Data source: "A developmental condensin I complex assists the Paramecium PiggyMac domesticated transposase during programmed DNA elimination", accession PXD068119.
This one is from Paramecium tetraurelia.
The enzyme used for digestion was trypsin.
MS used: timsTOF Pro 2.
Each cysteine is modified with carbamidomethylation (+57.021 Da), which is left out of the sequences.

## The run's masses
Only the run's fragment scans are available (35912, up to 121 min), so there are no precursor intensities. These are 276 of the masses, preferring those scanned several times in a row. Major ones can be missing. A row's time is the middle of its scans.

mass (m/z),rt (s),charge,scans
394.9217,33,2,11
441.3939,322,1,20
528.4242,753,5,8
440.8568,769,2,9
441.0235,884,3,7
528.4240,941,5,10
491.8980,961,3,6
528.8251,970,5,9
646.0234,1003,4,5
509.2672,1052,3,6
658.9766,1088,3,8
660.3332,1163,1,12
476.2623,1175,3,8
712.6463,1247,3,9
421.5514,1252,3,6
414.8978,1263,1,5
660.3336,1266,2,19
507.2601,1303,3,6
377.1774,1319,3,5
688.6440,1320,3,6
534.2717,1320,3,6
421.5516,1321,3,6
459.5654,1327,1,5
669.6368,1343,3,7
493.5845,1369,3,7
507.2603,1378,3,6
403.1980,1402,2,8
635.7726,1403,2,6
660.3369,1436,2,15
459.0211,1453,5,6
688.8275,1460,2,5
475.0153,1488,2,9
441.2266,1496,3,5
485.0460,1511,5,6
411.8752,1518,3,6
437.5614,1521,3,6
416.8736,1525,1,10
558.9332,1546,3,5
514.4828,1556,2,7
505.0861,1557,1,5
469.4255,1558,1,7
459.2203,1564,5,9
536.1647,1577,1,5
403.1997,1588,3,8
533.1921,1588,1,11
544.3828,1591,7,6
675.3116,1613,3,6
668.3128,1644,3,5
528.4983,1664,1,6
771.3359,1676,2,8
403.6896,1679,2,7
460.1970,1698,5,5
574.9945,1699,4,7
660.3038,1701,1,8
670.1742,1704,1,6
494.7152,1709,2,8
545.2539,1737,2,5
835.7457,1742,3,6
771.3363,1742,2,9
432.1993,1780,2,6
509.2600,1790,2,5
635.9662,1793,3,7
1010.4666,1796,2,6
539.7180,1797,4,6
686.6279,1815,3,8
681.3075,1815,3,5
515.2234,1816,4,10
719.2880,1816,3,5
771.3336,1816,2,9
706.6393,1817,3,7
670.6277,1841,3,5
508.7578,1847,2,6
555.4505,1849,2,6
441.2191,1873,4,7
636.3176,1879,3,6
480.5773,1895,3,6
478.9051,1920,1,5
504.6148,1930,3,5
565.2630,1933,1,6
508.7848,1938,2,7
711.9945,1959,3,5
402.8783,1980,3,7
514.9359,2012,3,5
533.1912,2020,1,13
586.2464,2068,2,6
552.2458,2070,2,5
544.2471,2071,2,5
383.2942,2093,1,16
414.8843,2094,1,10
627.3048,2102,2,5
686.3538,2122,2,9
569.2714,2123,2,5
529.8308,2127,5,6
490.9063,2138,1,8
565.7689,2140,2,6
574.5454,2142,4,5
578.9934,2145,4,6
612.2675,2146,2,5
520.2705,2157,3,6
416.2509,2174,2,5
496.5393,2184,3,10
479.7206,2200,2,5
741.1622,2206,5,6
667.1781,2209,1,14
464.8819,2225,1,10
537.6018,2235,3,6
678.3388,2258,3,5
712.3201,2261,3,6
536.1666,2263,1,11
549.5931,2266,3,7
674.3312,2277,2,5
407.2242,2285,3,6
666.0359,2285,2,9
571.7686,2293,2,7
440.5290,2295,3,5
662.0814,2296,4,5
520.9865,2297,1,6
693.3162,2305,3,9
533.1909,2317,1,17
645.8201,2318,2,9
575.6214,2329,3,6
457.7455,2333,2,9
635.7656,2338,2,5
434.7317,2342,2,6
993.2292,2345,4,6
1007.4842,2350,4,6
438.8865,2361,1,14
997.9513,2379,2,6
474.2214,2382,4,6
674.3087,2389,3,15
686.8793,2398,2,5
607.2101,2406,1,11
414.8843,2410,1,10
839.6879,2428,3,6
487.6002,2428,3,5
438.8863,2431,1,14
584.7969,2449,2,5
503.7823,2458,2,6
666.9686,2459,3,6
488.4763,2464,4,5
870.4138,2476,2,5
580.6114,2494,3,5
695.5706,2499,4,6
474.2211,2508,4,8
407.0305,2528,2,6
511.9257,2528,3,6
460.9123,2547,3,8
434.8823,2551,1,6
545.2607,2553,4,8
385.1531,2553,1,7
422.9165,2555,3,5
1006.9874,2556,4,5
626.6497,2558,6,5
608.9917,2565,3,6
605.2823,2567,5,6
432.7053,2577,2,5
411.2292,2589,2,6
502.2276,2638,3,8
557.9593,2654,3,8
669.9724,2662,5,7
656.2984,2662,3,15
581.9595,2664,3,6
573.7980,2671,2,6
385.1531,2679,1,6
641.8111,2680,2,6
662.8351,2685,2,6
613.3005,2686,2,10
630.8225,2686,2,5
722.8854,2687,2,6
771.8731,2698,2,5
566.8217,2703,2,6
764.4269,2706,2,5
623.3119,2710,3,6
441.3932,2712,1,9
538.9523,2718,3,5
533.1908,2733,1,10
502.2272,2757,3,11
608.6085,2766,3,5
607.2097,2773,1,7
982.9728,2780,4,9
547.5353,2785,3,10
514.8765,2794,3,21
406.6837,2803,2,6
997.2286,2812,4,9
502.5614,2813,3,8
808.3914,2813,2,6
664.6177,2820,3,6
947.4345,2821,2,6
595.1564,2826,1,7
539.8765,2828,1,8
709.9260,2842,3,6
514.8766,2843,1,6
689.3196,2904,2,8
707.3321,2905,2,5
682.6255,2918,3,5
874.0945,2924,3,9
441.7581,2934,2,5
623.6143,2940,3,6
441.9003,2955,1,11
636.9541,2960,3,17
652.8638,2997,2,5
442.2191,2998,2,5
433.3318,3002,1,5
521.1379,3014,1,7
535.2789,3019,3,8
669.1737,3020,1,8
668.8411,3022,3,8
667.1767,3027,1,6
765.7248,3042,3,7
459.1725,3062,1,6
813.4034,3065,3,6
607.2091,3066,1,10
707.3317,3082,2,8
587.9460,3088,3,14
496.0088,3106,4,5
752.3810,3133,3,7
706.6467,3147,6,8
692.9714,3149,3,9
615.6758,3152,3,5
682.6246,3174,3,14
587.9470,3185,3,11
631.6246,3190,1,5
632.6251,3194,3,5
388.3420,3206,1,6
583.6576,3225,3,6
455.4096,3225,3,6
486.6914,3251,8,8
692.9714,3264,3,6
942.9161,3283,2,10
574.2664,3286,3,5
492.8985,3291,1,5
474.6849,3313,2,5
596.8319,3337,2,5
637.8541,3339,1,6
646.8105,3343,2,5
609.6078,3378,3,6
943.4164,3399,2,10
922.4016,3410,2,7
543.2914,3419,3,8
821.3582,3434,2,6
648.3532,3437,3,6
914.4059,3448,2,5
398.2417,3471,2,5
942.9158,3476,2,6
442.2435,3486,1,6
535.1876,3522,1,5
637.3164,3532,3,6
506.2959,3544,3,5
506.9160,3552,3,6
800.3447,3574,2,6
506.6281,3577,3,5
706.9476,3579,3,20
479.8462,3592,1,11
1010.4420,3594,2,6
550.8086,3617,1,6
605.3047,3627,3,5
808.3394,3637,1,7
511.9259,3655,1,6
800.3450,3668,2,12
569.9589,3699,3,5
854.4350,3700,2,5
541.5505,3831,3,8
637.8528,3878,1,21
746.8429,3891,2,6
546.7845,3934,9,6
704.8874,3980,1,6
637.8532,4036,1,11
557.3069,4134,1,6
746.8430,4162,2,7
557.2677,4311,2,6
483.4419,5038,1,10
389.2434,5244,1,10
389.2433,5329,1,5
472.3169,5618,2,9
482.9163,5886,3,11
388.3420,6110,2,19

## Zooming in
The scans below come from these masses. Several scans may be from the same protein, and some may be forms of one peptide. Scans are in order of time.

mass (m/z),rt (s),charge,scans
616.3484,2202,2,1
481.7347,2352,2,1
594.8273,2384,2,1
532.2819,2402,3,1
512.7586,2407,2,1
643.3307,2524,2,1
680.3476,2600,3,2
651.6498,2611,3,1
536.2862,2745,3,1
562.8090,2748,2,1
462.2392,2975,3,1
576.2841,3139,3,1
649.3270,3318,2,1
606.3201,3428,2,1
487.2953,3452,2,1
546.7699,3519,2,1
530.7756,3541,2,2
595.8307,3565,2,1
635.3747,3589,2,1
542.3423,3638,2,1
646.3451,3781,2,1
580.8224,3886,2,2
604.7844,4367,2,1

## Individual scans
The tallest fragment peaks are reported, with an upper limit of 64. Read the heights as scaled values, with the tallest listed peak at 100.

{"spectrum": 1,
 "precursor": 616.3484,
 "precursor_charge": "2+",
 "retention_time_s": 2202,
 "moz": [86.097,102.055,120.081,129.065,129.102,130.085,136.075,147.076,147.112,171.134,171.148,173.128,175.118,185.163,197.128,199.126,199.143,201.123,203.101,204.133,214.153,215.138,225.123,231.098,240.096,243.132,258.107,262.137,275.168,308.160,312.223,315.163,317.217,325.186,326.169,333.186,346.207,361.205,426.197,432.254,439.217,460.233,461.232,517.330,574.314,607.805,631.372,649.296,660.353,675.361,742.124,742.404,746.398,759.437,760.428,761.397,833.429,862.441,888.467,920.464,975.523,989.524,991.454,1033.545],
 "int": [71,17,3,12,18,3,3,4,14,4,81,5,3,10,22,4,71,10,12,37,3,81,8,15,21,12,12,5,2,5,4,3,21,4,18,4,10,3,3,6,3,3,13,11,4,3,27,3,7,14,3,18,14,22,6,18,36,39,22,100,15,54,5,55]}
Proposed peptide: VVISSATLDAQK [high]
Source protein: RNA helicase (GSPATT00033624001, A0BZ04)
Interpreted peaks: y1 (147.112), y2 (275.168), y3 (346.207), y4 (461.232), y5 (574.314), y6 (675.361), y7 (746.398), y8 (833.429), y9 (920.464), y10 (1033.545), b2 (199.143), b3 (312.223), y1-H2O (129.102), y1-NH3 (130.085), a2 (171.148), IS-CO internal (173.128), TL-H2O internal (197.128), IS internal (201.123), TL internal (215.138), immonium L/I (86.097)

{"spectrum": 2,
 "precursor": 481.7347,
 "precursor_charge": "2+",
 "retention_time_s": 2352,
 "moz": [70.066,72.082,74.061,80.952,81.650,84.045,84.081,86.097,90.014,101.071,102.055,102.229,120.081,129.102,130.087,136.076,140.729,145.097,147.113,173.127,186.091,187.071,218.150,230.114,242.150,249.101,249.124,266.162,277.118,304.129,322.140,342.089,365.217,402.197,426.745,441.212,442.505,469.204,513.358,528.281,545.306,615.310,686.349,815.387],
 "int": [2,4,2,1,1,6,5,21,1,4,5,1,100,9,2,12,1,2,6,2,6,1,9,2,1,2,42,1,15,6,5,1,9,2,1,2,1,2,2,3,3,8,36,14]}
Proposed peptide: FEASYFAK [high]
Source protein: Uncharacterized protein (GSPATT00012184001, A0D0R5)
Interpreted peaks: y1 (147.113), y2 (218.150), y3 (365.217), y4 (528.281), y5 (615.310), y6 (686.349), y7 (815.387), b2 (277.118), y1-H2O (129.102), y1-NH3 (130.087), a2 (249.124), ASY-H2O internal (304.129), ASY internal (322.140), immonium E-H2O (84.045), immonium K-NH3 (84.081), immonium E (102.055), immonium F (120.081), immonium Y (136.076)

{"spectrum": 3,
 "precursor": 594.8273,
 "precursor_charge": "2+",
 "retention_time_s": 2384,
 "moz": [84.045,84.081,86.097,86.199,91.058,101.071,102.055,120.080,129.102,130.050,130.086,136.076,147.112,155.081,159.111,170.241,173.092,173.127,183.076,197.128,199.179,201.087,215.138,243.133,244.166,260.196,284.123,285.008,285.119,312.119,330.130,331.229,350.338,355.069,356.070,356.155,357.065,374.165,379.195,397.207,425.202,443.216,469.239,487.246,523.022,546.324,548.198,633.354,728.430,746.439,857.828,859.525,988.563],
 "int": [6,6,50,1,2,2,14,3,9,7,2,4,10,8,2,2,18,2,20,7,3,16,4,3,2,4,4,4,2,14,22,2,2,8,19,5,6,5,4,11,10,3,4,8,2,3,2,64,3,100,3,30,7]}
Proposed peptide: EAEILSNTAIK [high]
Source protein: HTH myb-type domain-containing protein (GSPATT00034943001, A0C3U7)
Interpreted peaks: y1 (147.112), y2 (260.196), y3 (331.229), y5 (546.324), y6 (633.354), y7 (746.439), y8 (859.525), y9 (988.563), b2 (201.087), b3 (330.130), b4 (443.216), y1-H2O (129.102), y1-NH3 (130.086), y7-H2O (728.430), b2-H2O (183.076), b3-H2O (312.119), b4-H2O (425.202), a1 (102.055), a2 (173.092), EI-CO internal (215.138), EI internal (243.133), SNTA internal (374.165), immonium E-H2O (84.045), immonium K-NH3 (84.081), immonium L/I (86.097)

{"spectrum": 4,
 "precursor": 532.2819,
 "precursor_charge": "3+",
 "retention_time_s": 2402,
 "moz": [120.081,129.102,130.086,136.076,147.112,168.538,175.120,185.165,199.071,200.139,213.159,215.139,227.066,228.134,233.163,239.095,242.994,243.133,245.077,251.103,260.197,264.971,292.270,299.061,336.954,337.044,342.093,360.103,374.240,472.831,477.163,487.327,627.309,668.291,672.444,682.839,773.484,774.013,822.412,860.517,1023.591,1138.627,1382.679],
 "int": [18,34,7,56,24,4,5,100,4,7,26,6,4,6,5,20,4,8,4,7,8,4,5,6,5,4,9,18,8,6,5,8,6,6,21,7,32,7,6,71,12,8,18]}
Proposed peptide: VLEDDYSTGKLNLK [high]
Source protein: Chromosome undetermined scaffold_95, whole genome shotgun sequence (KdC3, Q3SE04)
Interpreted peaks: y1 (147.112), y2 (260.197), y3 (374.240), y4 (487.327), y6 (672.444), y7 (773.484), y8 (860.517), y9 (1023.591), y10 (1138.627), y12 (1382.679), b2 (213.159), y1-H2O (129.102), y1-NH3 (130.086), y12-H2O^2 (682.839), a2 (185.165), LN-CO internal (200.139), LE-CO internal (215.139), ED-H2O internal (227.066), LN internal (228.134), LE internal (243.133), ED internal (245.077), YS internal (251.103), EDD-H2O internal (342.093), EDD internal (360.103), immonium Y (136.076)

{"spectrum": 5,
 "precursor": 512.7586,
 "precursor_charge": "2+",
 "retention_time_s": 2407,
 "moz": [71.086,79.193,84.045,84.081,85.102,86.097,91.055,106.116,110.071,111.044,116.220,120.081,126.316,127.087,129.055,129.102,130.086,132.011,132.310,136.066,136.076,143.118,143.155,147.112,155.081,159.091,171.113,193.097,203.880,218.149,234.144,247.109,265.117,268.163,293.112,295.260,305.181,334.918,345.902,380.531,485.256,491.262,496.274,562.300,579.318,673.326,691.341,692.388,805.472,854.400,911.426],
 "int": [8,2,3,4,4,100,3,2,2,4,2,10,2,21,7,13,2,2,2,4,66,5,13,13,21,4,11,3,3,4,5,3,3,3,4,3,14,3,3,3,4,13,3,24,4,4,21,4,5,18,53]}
Proposed peptide: LGYEAWSAK [high]
Source protein: Uncharacterized protein (GSPATT00038981001, A0CTY1)
Interpreted peaks: y1 (147.112), y2 (218.149), y3 (305.181), y4 (491.262), y5 (562.300), y6 (691.341), y7 (854.400), y8 (911.426), b2 (171.113), y1-H2O (129.102), y1-NH3 (130.086), y6-H2O (673.326), a2 (143.118), YE-CO internal (265.117), YE internal (293.112), immonium E-H2O (84.045), immonium K-NH3 (84.081), immonium L/I (86.097), immonium Y (136.076), immonium W (159.091)

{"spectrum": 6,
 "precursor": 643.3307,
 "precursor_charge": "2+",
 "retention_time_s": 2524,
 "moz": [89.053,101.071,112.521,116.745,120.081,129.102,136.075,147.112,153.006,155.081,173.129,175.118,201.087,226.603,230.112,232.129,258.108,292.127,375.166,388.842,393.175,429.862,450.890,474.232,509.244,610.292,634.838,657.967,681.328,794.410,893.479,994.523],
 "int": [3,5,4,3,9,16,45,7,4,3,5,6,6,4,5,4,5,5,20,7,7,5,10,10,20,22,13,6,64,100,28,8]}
Proposed peptide: AGYTVIATGGYGR [high]
Source protein: Succinate dehydrogenase [ubiquinone] flavoprotein subunit, mitochondrial (GSPATT00008605001, A0CMZ7)
Interpreted peaks: y1 (175.118), y5 (509.244), y6 (610.292), y7 (681.328), y8 (794.410), y9 (893.479), y10 (994.523), b3 (292.127), b4 (393.175), b4-H2O (375.166), b5-H2O (474.232), a2 (101.071), ATG internal (230.112), immonium Y (136.075)

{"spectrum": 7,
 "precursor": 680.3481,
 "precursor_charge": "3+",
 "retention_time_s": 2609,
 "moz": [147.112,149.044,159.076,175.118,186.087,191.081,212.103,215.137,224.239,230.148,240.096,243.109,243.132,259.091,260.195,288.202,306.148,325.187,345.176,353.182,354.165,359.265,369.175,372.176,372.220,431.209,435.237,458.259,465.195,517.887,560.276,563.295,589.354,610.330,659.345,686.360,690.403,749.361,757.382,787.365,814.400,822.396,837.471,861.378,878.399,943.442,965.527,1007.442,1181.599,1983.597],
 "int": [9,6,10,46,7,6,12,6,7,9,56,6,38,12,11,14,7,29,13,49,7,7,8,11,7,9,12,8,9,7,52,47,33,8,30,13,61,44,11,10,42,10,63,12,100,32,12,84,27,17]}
Proposed peptide: TKDIGGNATTDQFTTEVIK [high]
Source protein: Isopropylmalate dehydrogenase-like domain-containing protein (GSPATT00013309001, A0D476)
Interpreted peaks: y1 (147.112), y2 (260.195), y3 (359.265), y5 (589.354), y6 (690.403), y7 (837.471), y8 (965.527), y10 (1181.599), b2 (230.148), b3 (345.176), b4 (458.259), b8 (757.382), GNA internal (243.109), TTEV internal (431.209)

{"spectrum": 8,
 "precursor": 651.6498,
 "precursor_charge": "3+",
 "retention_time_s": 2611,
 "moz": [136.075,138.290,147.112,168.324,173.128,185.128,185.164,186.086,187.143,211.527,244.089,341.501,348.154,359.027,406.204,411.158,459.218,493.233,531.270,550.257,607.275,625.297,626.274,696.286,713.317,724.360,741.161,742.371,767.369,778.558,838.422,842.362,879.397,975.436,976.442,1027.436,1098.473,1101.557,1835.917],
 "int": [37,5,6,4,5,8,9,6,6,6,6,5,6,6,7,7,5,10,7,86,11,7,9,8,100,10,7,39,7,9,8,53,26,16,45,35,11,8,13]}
Proposed peptide: EGNQTIVLAGQEYGSGSSR [fairly high]
Source protein: Aconitate hydratase (GSPATT00018656001, A0DN34)
Interpreted peaks: y4 (406.204), y5 (493.233), y6 (550.257), y7 (713.317), y8 (842.362), y10 (1027.436), y11 (1098.473), b7 (742.371), y7-NH3 (696.286), y7-H2O^2 (348.154), b4-H2O (411.158), b6-H2O (625.297), b6-NH3 (626.274), b7-H2O (724.360), b8-NH3 (838.422), LA internal (185.128), GQ internal (186.086), immonium Y (136.075)

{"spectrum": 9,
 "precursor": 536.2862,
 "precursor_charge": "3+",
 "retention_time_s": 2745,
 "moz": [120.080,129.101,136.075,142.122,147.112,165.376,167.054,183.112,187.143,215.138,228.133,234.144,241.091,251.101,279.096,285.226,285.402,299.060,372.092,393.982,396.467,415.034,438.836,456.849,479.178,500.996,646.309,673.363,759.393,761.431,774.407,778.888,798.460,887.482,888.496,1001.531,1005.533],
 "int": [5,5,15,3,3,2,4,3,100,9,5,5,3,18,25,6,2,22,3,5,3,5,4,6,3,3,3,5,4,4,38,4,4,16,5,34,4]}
Proposed peptide: TIDYLNLTGRPESK [high]
Source protein: Aconitate hydratase (GSPATT00018656001, A0DN34)
Interpreted peaks: y1 (147.112), y2 (234.144), y6 (673.363), y7 (774.407), y8 (887.482), y9 (1001.531), b2 (215.138), y1-H2O (129.101), a2 (187.143), LN internal (228.133), DY-CO internal (251.101), DY internal (279.096), immonium Y (136.075)

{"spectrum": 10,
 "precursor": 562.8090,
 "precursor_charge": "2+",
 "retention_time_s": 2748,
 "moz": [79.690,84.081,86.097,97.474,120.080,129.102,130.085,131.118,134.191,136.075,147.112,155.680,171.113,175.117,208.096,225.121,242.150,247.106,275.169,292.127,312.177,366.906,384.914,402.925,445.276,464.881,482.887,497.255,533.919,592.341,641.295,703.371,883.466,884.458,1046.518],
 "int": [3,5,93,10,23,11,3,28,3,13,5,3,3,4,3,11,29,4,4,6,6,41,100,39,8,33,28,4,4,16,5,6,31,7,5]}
Proposed peptide: LQYQFGLQK [high]
Source protein: Uncharacterized protein (GSPATT00012184001, A0D0R5)
Interpreted peaks: y1 (147.112), y2 (275.169), y4 (445.276), y5 (592.341), y7 (883.466), b2 (242.150), y1-H2O (129.102), y1-NH3 (130.085), y6-NH3 (703.371), b2-NH3 (225.121), GL internal (171.113), QY internal (292.127), immonium K-NH3 (84.081), immonium L/I (86.097), immonium F (120.080), immonium Y (136.075)

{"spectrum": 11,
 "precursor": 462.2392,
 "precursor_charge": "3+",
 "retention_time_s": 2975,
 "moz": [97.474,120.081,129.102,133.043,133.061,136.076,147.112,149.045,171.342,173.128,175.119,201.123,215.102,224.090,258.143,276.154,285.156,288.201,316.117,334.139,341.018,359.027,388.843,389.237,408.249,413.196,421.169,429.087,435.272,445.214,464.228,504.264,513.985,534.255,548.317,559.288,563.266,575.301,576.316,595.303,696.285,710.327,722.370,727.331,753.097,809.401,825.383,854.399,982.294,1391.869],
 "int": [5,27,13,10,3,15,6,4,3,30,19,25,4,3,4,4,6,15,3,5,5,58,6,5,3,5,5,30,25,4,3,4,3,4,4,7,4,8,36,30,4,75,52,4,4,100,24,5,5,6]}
Proposed peptide: KYNGIVDCFIR [high]
Source protein: ADP,ATP carrier protein (GSPATT00032993001, A0BX73)
Interpreted peaks: y1 (175.119), y2 (288.201), y3 (435.272), y4 (595.303), y5 (710.327), y6 (809.401), b5 (576.316), b4-H2O (445.214), b5-NH3 (559.288), a5 (548.317), VD internal (215.102), NGI internal (285.156), immonium F (120.081), immonium C(cam) (133.043), immonium Y (136.076)

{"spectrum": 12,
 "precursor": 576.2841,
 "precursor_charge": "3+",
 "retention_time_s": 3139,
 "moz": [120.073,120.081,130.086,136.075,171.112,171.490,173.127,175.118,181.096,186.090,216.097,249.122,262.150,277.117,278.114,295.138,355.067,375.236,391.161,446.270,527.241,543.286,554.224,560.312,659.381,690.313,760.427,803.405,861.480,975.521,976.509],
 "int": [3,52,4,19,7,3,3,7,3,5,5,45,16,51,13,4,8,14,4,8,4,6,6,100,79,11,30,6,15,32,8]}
Proposed peptide: FEYNPTNTTVNALSR [high]
Source protein: Chromosome undetermined scaffold_95, whole genome shotgun sequence (KdC3, Q3SE04)
Interpreted peaks: y1 (175.118), y2 (262.150), y3 (375.236), y4 (446.270), y5 (560.312), y6 (659.381), y7 (760.427), y8 (861.480), y9 (975.521), b2 (277.117), b4 (554.224), y5-NH3 (543.286), a2 (249.122), TN internal (216.097), YN internal (278.114), immonium F (120.081), immonium Y (136.075)

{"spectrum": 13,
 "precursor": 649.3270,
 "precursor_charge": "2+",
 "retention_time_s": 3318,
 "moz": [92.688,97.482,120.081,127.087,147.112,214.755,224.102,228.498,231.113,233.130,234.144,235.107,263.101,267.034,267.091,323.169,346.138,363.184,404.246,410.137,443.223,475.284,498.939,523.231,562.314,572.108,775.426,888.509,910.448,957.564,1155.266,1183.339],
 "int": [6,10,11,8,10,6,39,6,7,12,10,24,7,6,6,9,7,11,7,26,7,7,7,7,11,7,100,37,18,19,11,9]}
Proposed peptide: DFM[+15.9949]IGGVSAAVSK [high]
Source protein: ADP,ATP carrier protein (GSPATT00032993001, A0BX73)
Interpreted peaks: y1 (147.112), y2 (234.144), y4 (404.246), y5 (475.284), y6 (562.314), y9 (775.426), y10 (888.509), b2 (263.101), b3 (410.137), b4 (523.231), b3-CH4SO (346.138), a2 (235.107), immonium F (120.081)

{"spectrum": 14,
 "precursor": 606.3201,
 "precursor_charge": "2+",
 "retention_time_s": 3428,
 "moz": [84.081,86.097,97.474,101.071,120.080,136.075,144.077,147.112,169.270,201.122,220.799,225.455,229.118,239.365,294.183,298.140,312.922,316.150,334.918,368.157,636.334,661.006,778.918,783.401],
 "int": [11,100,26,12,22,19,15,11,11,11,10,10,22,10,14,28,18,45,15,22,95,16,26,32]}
Proposed peptide: LDSLFPGYATK [high]
Source protein: Fungal lipase-type domain-containing protein (GSPATT00021619001, A0DZI5)
Interpreted peaks: y1 (147.112), y6 (636.334), y7 (783.401), b2 (229.118), b3 (316.150), b3-H2O (298.140), a2 (201.122), immonium K-NH3 (84.081), immonium L/I (86.097), immonium F (120.080), immonium Y (136.075)

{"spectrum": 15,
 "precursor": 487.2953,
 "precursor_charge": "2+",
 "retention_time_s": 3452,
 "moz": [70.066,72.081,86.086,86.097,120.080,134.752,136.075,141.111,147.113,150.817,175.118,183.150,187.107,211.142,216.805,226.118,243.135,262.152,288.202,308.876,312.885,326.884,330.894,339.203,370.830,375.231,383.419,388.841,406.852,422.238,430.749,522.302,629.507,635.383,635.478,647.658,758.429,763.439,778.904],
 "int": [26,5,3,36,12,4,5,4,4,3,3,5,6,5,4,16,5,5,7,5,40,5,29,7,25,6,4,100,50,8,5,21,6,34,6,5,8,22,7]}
Proposed peptide: LPQLFISR [high]
Source protein: RING-type domain-containing protein (GSPATT00018799001, A0DNI6)
Interpreted peaks: y1 (175.118), y2 (262.152), y3 (375.231), y4 (522.302), y5 (635.383), y6 (763.439), y7^2 (430.749), b2 (211.142), b3 (339.203), y7-NH3^2 (422.238), a2 (183.150), immonium P (70.066), immonium L/I (86.097), immonium F (120.080)

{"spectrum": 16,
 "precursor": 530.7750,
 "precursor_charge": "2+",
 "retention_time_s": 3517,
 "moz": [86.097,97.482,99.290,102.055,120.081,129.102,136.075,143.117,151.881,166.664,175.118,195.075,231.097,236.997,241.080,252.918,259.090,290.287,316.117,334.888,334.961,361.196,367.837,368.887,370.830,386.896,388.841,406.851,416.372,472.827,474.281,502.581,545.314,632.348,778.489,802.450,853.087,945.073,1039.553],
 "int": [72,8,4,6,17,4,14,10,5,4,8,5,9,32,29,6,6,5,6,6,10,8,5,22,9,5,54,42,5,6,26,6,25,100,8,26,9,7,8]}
Proposed peptide: EEGLSALWR [high]
Source protein: ADP,ATP carrier protein (GSPATT00032993001, A0BX73)
Interpreted peaks: y1 (175.118), y2 (361.196), y3 (474.281), y4 (545.314), y5 (632.348), y7 (802.450), b2 (259.090), b3 (316.117), b2-H2O (241.080), a1 (102.055), a2 (231.097), immonium L/I (86.097)

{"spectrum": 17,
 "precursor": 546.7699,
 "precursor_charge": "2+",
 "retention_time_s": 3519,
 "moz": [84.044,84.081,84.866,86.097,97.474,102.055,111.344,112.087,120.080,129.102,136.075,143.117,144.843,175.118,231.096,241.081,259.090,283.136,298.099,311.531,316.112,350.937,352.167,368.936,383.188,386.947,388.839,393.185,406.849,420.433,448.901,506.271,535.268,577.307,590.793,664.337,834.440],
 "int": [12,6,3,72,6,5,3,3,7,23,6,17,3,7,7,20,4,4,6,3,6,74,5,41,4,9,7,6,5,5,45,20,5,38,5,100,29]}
Compared with scan 16, the neutral mass is about 31.99 Da heavier. The peaks in common include scan 16's b2, b3 and y1. Moved by the same mass: scan 16's y2 to 393.185, y3 to 506.271, y4 to 577.307, y5 to 664.337, y7 to 834.440.
Proposed peptide: EEGLSALW[+31.9898]R [fairly high]
Source protein: ADP,ATP carrier protein (GSPATT00032993001, A0BX73)
Interpreted peaks: y1 (175.118), y2 (393.185), y3 (506.271), y4 (577.307), y5 (664.337), y7 (834.440), b2 (259.090), b3 (316.112), b2-H2O (241.081), b3-H2O (298.099), a1 (102.055), a2 (231.096), immonium E-H2O (84.044), immonium L/I (86.097), immonium R-NH3 (112.087)

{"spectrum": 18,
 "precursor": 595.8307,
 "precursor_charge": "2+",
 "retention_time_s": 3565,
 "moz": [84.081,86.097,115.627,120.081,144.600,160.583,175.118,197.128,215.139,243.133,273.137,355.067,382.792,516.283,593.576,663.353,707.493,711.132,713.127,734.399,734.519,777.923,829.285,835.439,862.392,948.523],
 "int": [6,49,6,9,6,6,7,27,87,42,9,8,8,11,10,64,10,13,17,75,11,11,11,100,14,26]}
Proposed peptide: EILTAFNNLR [high]
Source protein: Trichocyst matrix protein T1-B (T1B, Q27180)
Interpreted peaks: y1 (175.118), y4 (516.283), y5 (663.353), y6 (734.399), y7 (835.439), y8 (948.523), b2 (243.133), a2 (215.139), immonium L/I (86.097), immonium F (120.081)

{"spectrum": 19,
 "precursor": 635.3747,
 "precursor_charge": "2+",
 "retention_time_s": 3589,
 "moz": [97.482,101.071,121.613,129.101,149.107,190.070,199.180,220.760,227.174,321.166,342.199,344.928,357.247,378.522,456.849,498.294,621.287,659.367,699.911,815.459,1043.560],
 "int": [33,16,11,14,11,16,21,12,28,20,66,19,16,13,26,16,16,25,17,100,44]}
Proposed peptide: ILDIGVGTGSPLK [fairly high]
Source protein: Methyltransferase domain-containing protein (GSPATT00036185001, A0C8D5)
Interpreted peaks: y3 (357.247), y7 (659.367), y9 (815.459), y11 (1043.560), b2 (227.174), b3 (342.199), y1-H2O (129.101), a2 (199.180)

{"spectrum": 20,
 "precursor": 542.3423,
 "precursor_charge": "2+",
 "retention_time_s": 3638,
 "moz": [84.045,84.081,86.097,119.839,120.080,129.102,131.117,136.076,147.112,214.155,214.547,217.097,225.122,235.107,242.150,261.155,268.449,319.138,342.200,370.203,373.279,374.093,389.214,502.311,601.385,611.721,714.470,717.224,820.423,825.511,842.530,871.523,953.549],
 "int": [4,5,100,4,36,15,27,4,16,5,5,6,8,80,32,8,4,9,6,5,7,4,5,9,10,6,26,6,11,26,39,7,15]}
Proposed peptide: IQQLVELLK [fairly high]
Source protein: Kinesin motor domain-containing protein (GSPATT00001726001, A0D6L8)
Interpreted peaks: y1 (147.112), y3 (373.279), y4 (502.311), y5 (601.385), y6 (714.470), y7 (842.530), b2 (242.150), b3 (370.203), y1-H2O (129.102), y7-NH3 (825.511), y8-NH3 (953.549), b2-NH3 (225.122), a2 (214.155), LVE internal (342.200), immonium E-H2O (84.045), immonium K-NH3 (84.081), immonium L/I (86.097)

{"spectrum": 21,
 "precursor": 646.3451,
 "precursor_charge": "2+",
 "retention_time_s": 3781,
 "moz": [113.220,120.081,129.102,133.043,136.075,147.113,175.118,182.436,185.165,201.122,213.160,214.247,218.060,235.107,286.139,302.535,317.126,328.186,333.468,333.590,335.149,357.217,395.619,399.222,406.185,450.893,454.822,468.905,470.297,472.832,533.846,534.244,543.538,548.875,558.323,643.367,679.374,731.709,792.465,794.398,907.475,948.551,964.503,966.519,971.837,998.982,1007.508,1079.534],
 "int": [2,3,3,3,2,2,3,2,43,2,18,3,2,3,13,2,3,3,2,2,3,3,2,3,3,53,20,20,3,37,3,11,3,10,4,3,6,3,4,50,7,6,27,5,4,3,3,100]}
Proposed peptide: LVDGLFLQACR [high]
Source protein: Isopropylmalate dehydrogenase-like domain-containing protein (GSPATT00013309001, A0D476)
Interpreted peaks: y1 (175.118), y2 (335.149), y3 (406.185), y4 (534.244), y6 (794.398), y7 (907.475), y8 (964.503), y9 (1079.534), b2 (213.160), b3 (328.186), a2 (185.165), DGL internal (286.139), immonium F (120.081), immonium C(cam) (133.043)

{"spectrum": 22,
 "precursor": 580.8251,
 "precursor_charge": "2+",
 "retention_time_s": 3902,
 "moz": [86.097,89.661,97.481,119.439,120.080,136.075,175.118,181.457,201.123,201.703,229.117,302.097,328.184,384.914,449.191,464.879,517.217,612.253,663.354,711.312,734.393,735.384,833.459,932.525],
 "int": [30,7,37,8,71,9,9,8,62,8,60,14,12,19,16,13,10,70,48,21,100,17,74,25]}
Proposed peptide: DIVVAFNNLR [high]
Source protein: a variant or close relative of Trichocyst matrix protein T1-B (T1B, Q27180)
Interpreted peaks: y1 (175.118), y5 (663.354), y6 (734.393), y7 (833.459), y8 (932.525), b2 (229.117), b3 (328.184), a2 (201.123), immonium L/I (86.097), immonium F (120.080)

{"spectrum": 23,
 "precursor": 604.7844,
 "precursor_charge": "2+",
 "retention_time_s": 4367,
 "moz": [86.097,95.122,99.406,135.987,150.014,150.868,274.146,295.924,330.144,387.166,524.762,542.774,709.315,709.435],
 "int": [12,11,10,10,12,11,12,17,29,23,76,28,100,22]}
Proposed peptide: [-17.0265]-QFAGLSDCLSK [fairly high]
Source protein: a variant or close relative of ADP,ATP carrier protein (GSPATT00032993001, A0BX73)
Interpreted peaks: y6 (709.315), b3 (330.144), b4 (387.166), immonium L/I (86.097)

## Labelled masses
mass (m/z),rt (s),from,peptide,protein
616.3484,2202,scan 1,VVISSATLDAQK,RNA helicase (A0BZ04)
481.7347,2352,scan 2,FEASYFAK,Uncharacterized protein (A0D0R5)
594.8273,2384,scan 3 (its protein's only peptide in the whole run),EAEILSNTAIK,HTH myb-type domain-containing protein (A0C3U7) (rests on one peptide)
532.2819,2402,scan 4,VLEDDYSTGKLNLK,KdC3
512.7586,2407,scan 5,LGYEAWSAK,Uncharacterized protein (A0CTY1)
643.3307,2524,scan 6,AGYTVIATGGYGR,"Succinate dehydrogenase [ubiquinone] flavoprotein subunit, mitochondrial (A0CMZ7)"
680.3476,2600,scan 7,TKDIGGNATTDQFTTEVIK,Isopropylmalate dehydrogenase-like domain-containing protein (A0D476)
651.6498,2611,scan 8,EGNQTIVLAGQEYGSGSSR,Aconitate hydratase (A0DN34)
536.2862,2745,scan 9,TIDYLNLTGRPESK,Aconitate hydratase (A0DN34)
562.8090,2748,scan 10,LQYQFGLQK,Uncharacterized protein (A0D0R5)
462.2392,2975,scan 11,KYNGIVDCFIR,"ADP,ATP carrier protein (A0BX73)"
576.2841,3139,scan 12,FEYNPTNTTVNALSR,KdC3
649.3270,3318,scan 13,DFM[+15.9949]IGGVSAAVSK,"ADP,ATP carrier protein (A0BX73)"
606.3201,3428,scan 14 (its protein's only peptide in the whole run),LDSLFPGYATK,Fungal lipase-type domain-containing protein (A0DZI5) (rests on one peptide)
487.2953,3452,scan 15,LPQLFISR,RING-type domain-containing protein (A0DNI6)
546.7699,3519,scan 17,EEGLSALW[+31.9898]R,"ADP,ATP carrier protein (A0BX73)"
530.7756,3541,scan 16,EEGLSALWR,"ADP,ATP carrier protein (A0BX73)"
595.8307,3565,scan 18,EILTAFNNLR,T1B
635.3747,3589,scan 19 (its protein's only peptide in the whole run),ILDIGVGTGSPLK,Methyltransferase domain-containing protein (A0C8D5) (rests on one peptide)
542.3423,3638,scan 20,IQQLVELLK,Kinesin motor domain-containing protein (A0D6L8)
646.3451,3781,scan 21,LVDGLFLQACR,Isopropylmalate dehydrogenase-like domain-containing protein (A0D476)
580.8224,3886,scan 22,DIVVAFNNLR,a variant or close relative of T1B
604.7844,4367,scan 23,[-17.0265]-QFAGLSDCLSK,"a variant or close relative of ADP,ATP carrier protein (A0BX73)"

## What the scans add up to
- Scans 2 and 10: 2 peptides of Uncharacterized protein (GSPATT00012184001, A0D0R5). These scans cover residues 82-89 and 97-105 of its 275 residues.
- Scans 4 and 12: 2 peptides of Chromosome undetermined scaffold_95, whole genome shotgun sequence (KdC3, Q3SE04). These scans cover residues 23-36 and 137-151 of its 311 residues.
- Scans 7 and 21: 2 peptides of Isopropylmalate dehydrogenase-like domain-containing protein (GSPATT00013309001, A0D476). These scans cover residues 197-207 and 333-351 of its 355 residues.
- Scans 8 and 9: 2 peptides of Aconitate hydratase (GSPATT00018656001, A0DN34). These scans cover residues 328-341 and 767-785 of its 896 residues.
- Scans 11, 13, 16, 17 and 23: 4 peptides of ADP,ATP carrier protein (GSPATT00032993001, A0BX73) or of its close relatives.
- Scans 18 and 22: 2 peptides of Trichocyst matrix protein T1-B (T1B, Q27180) or of its close relatives.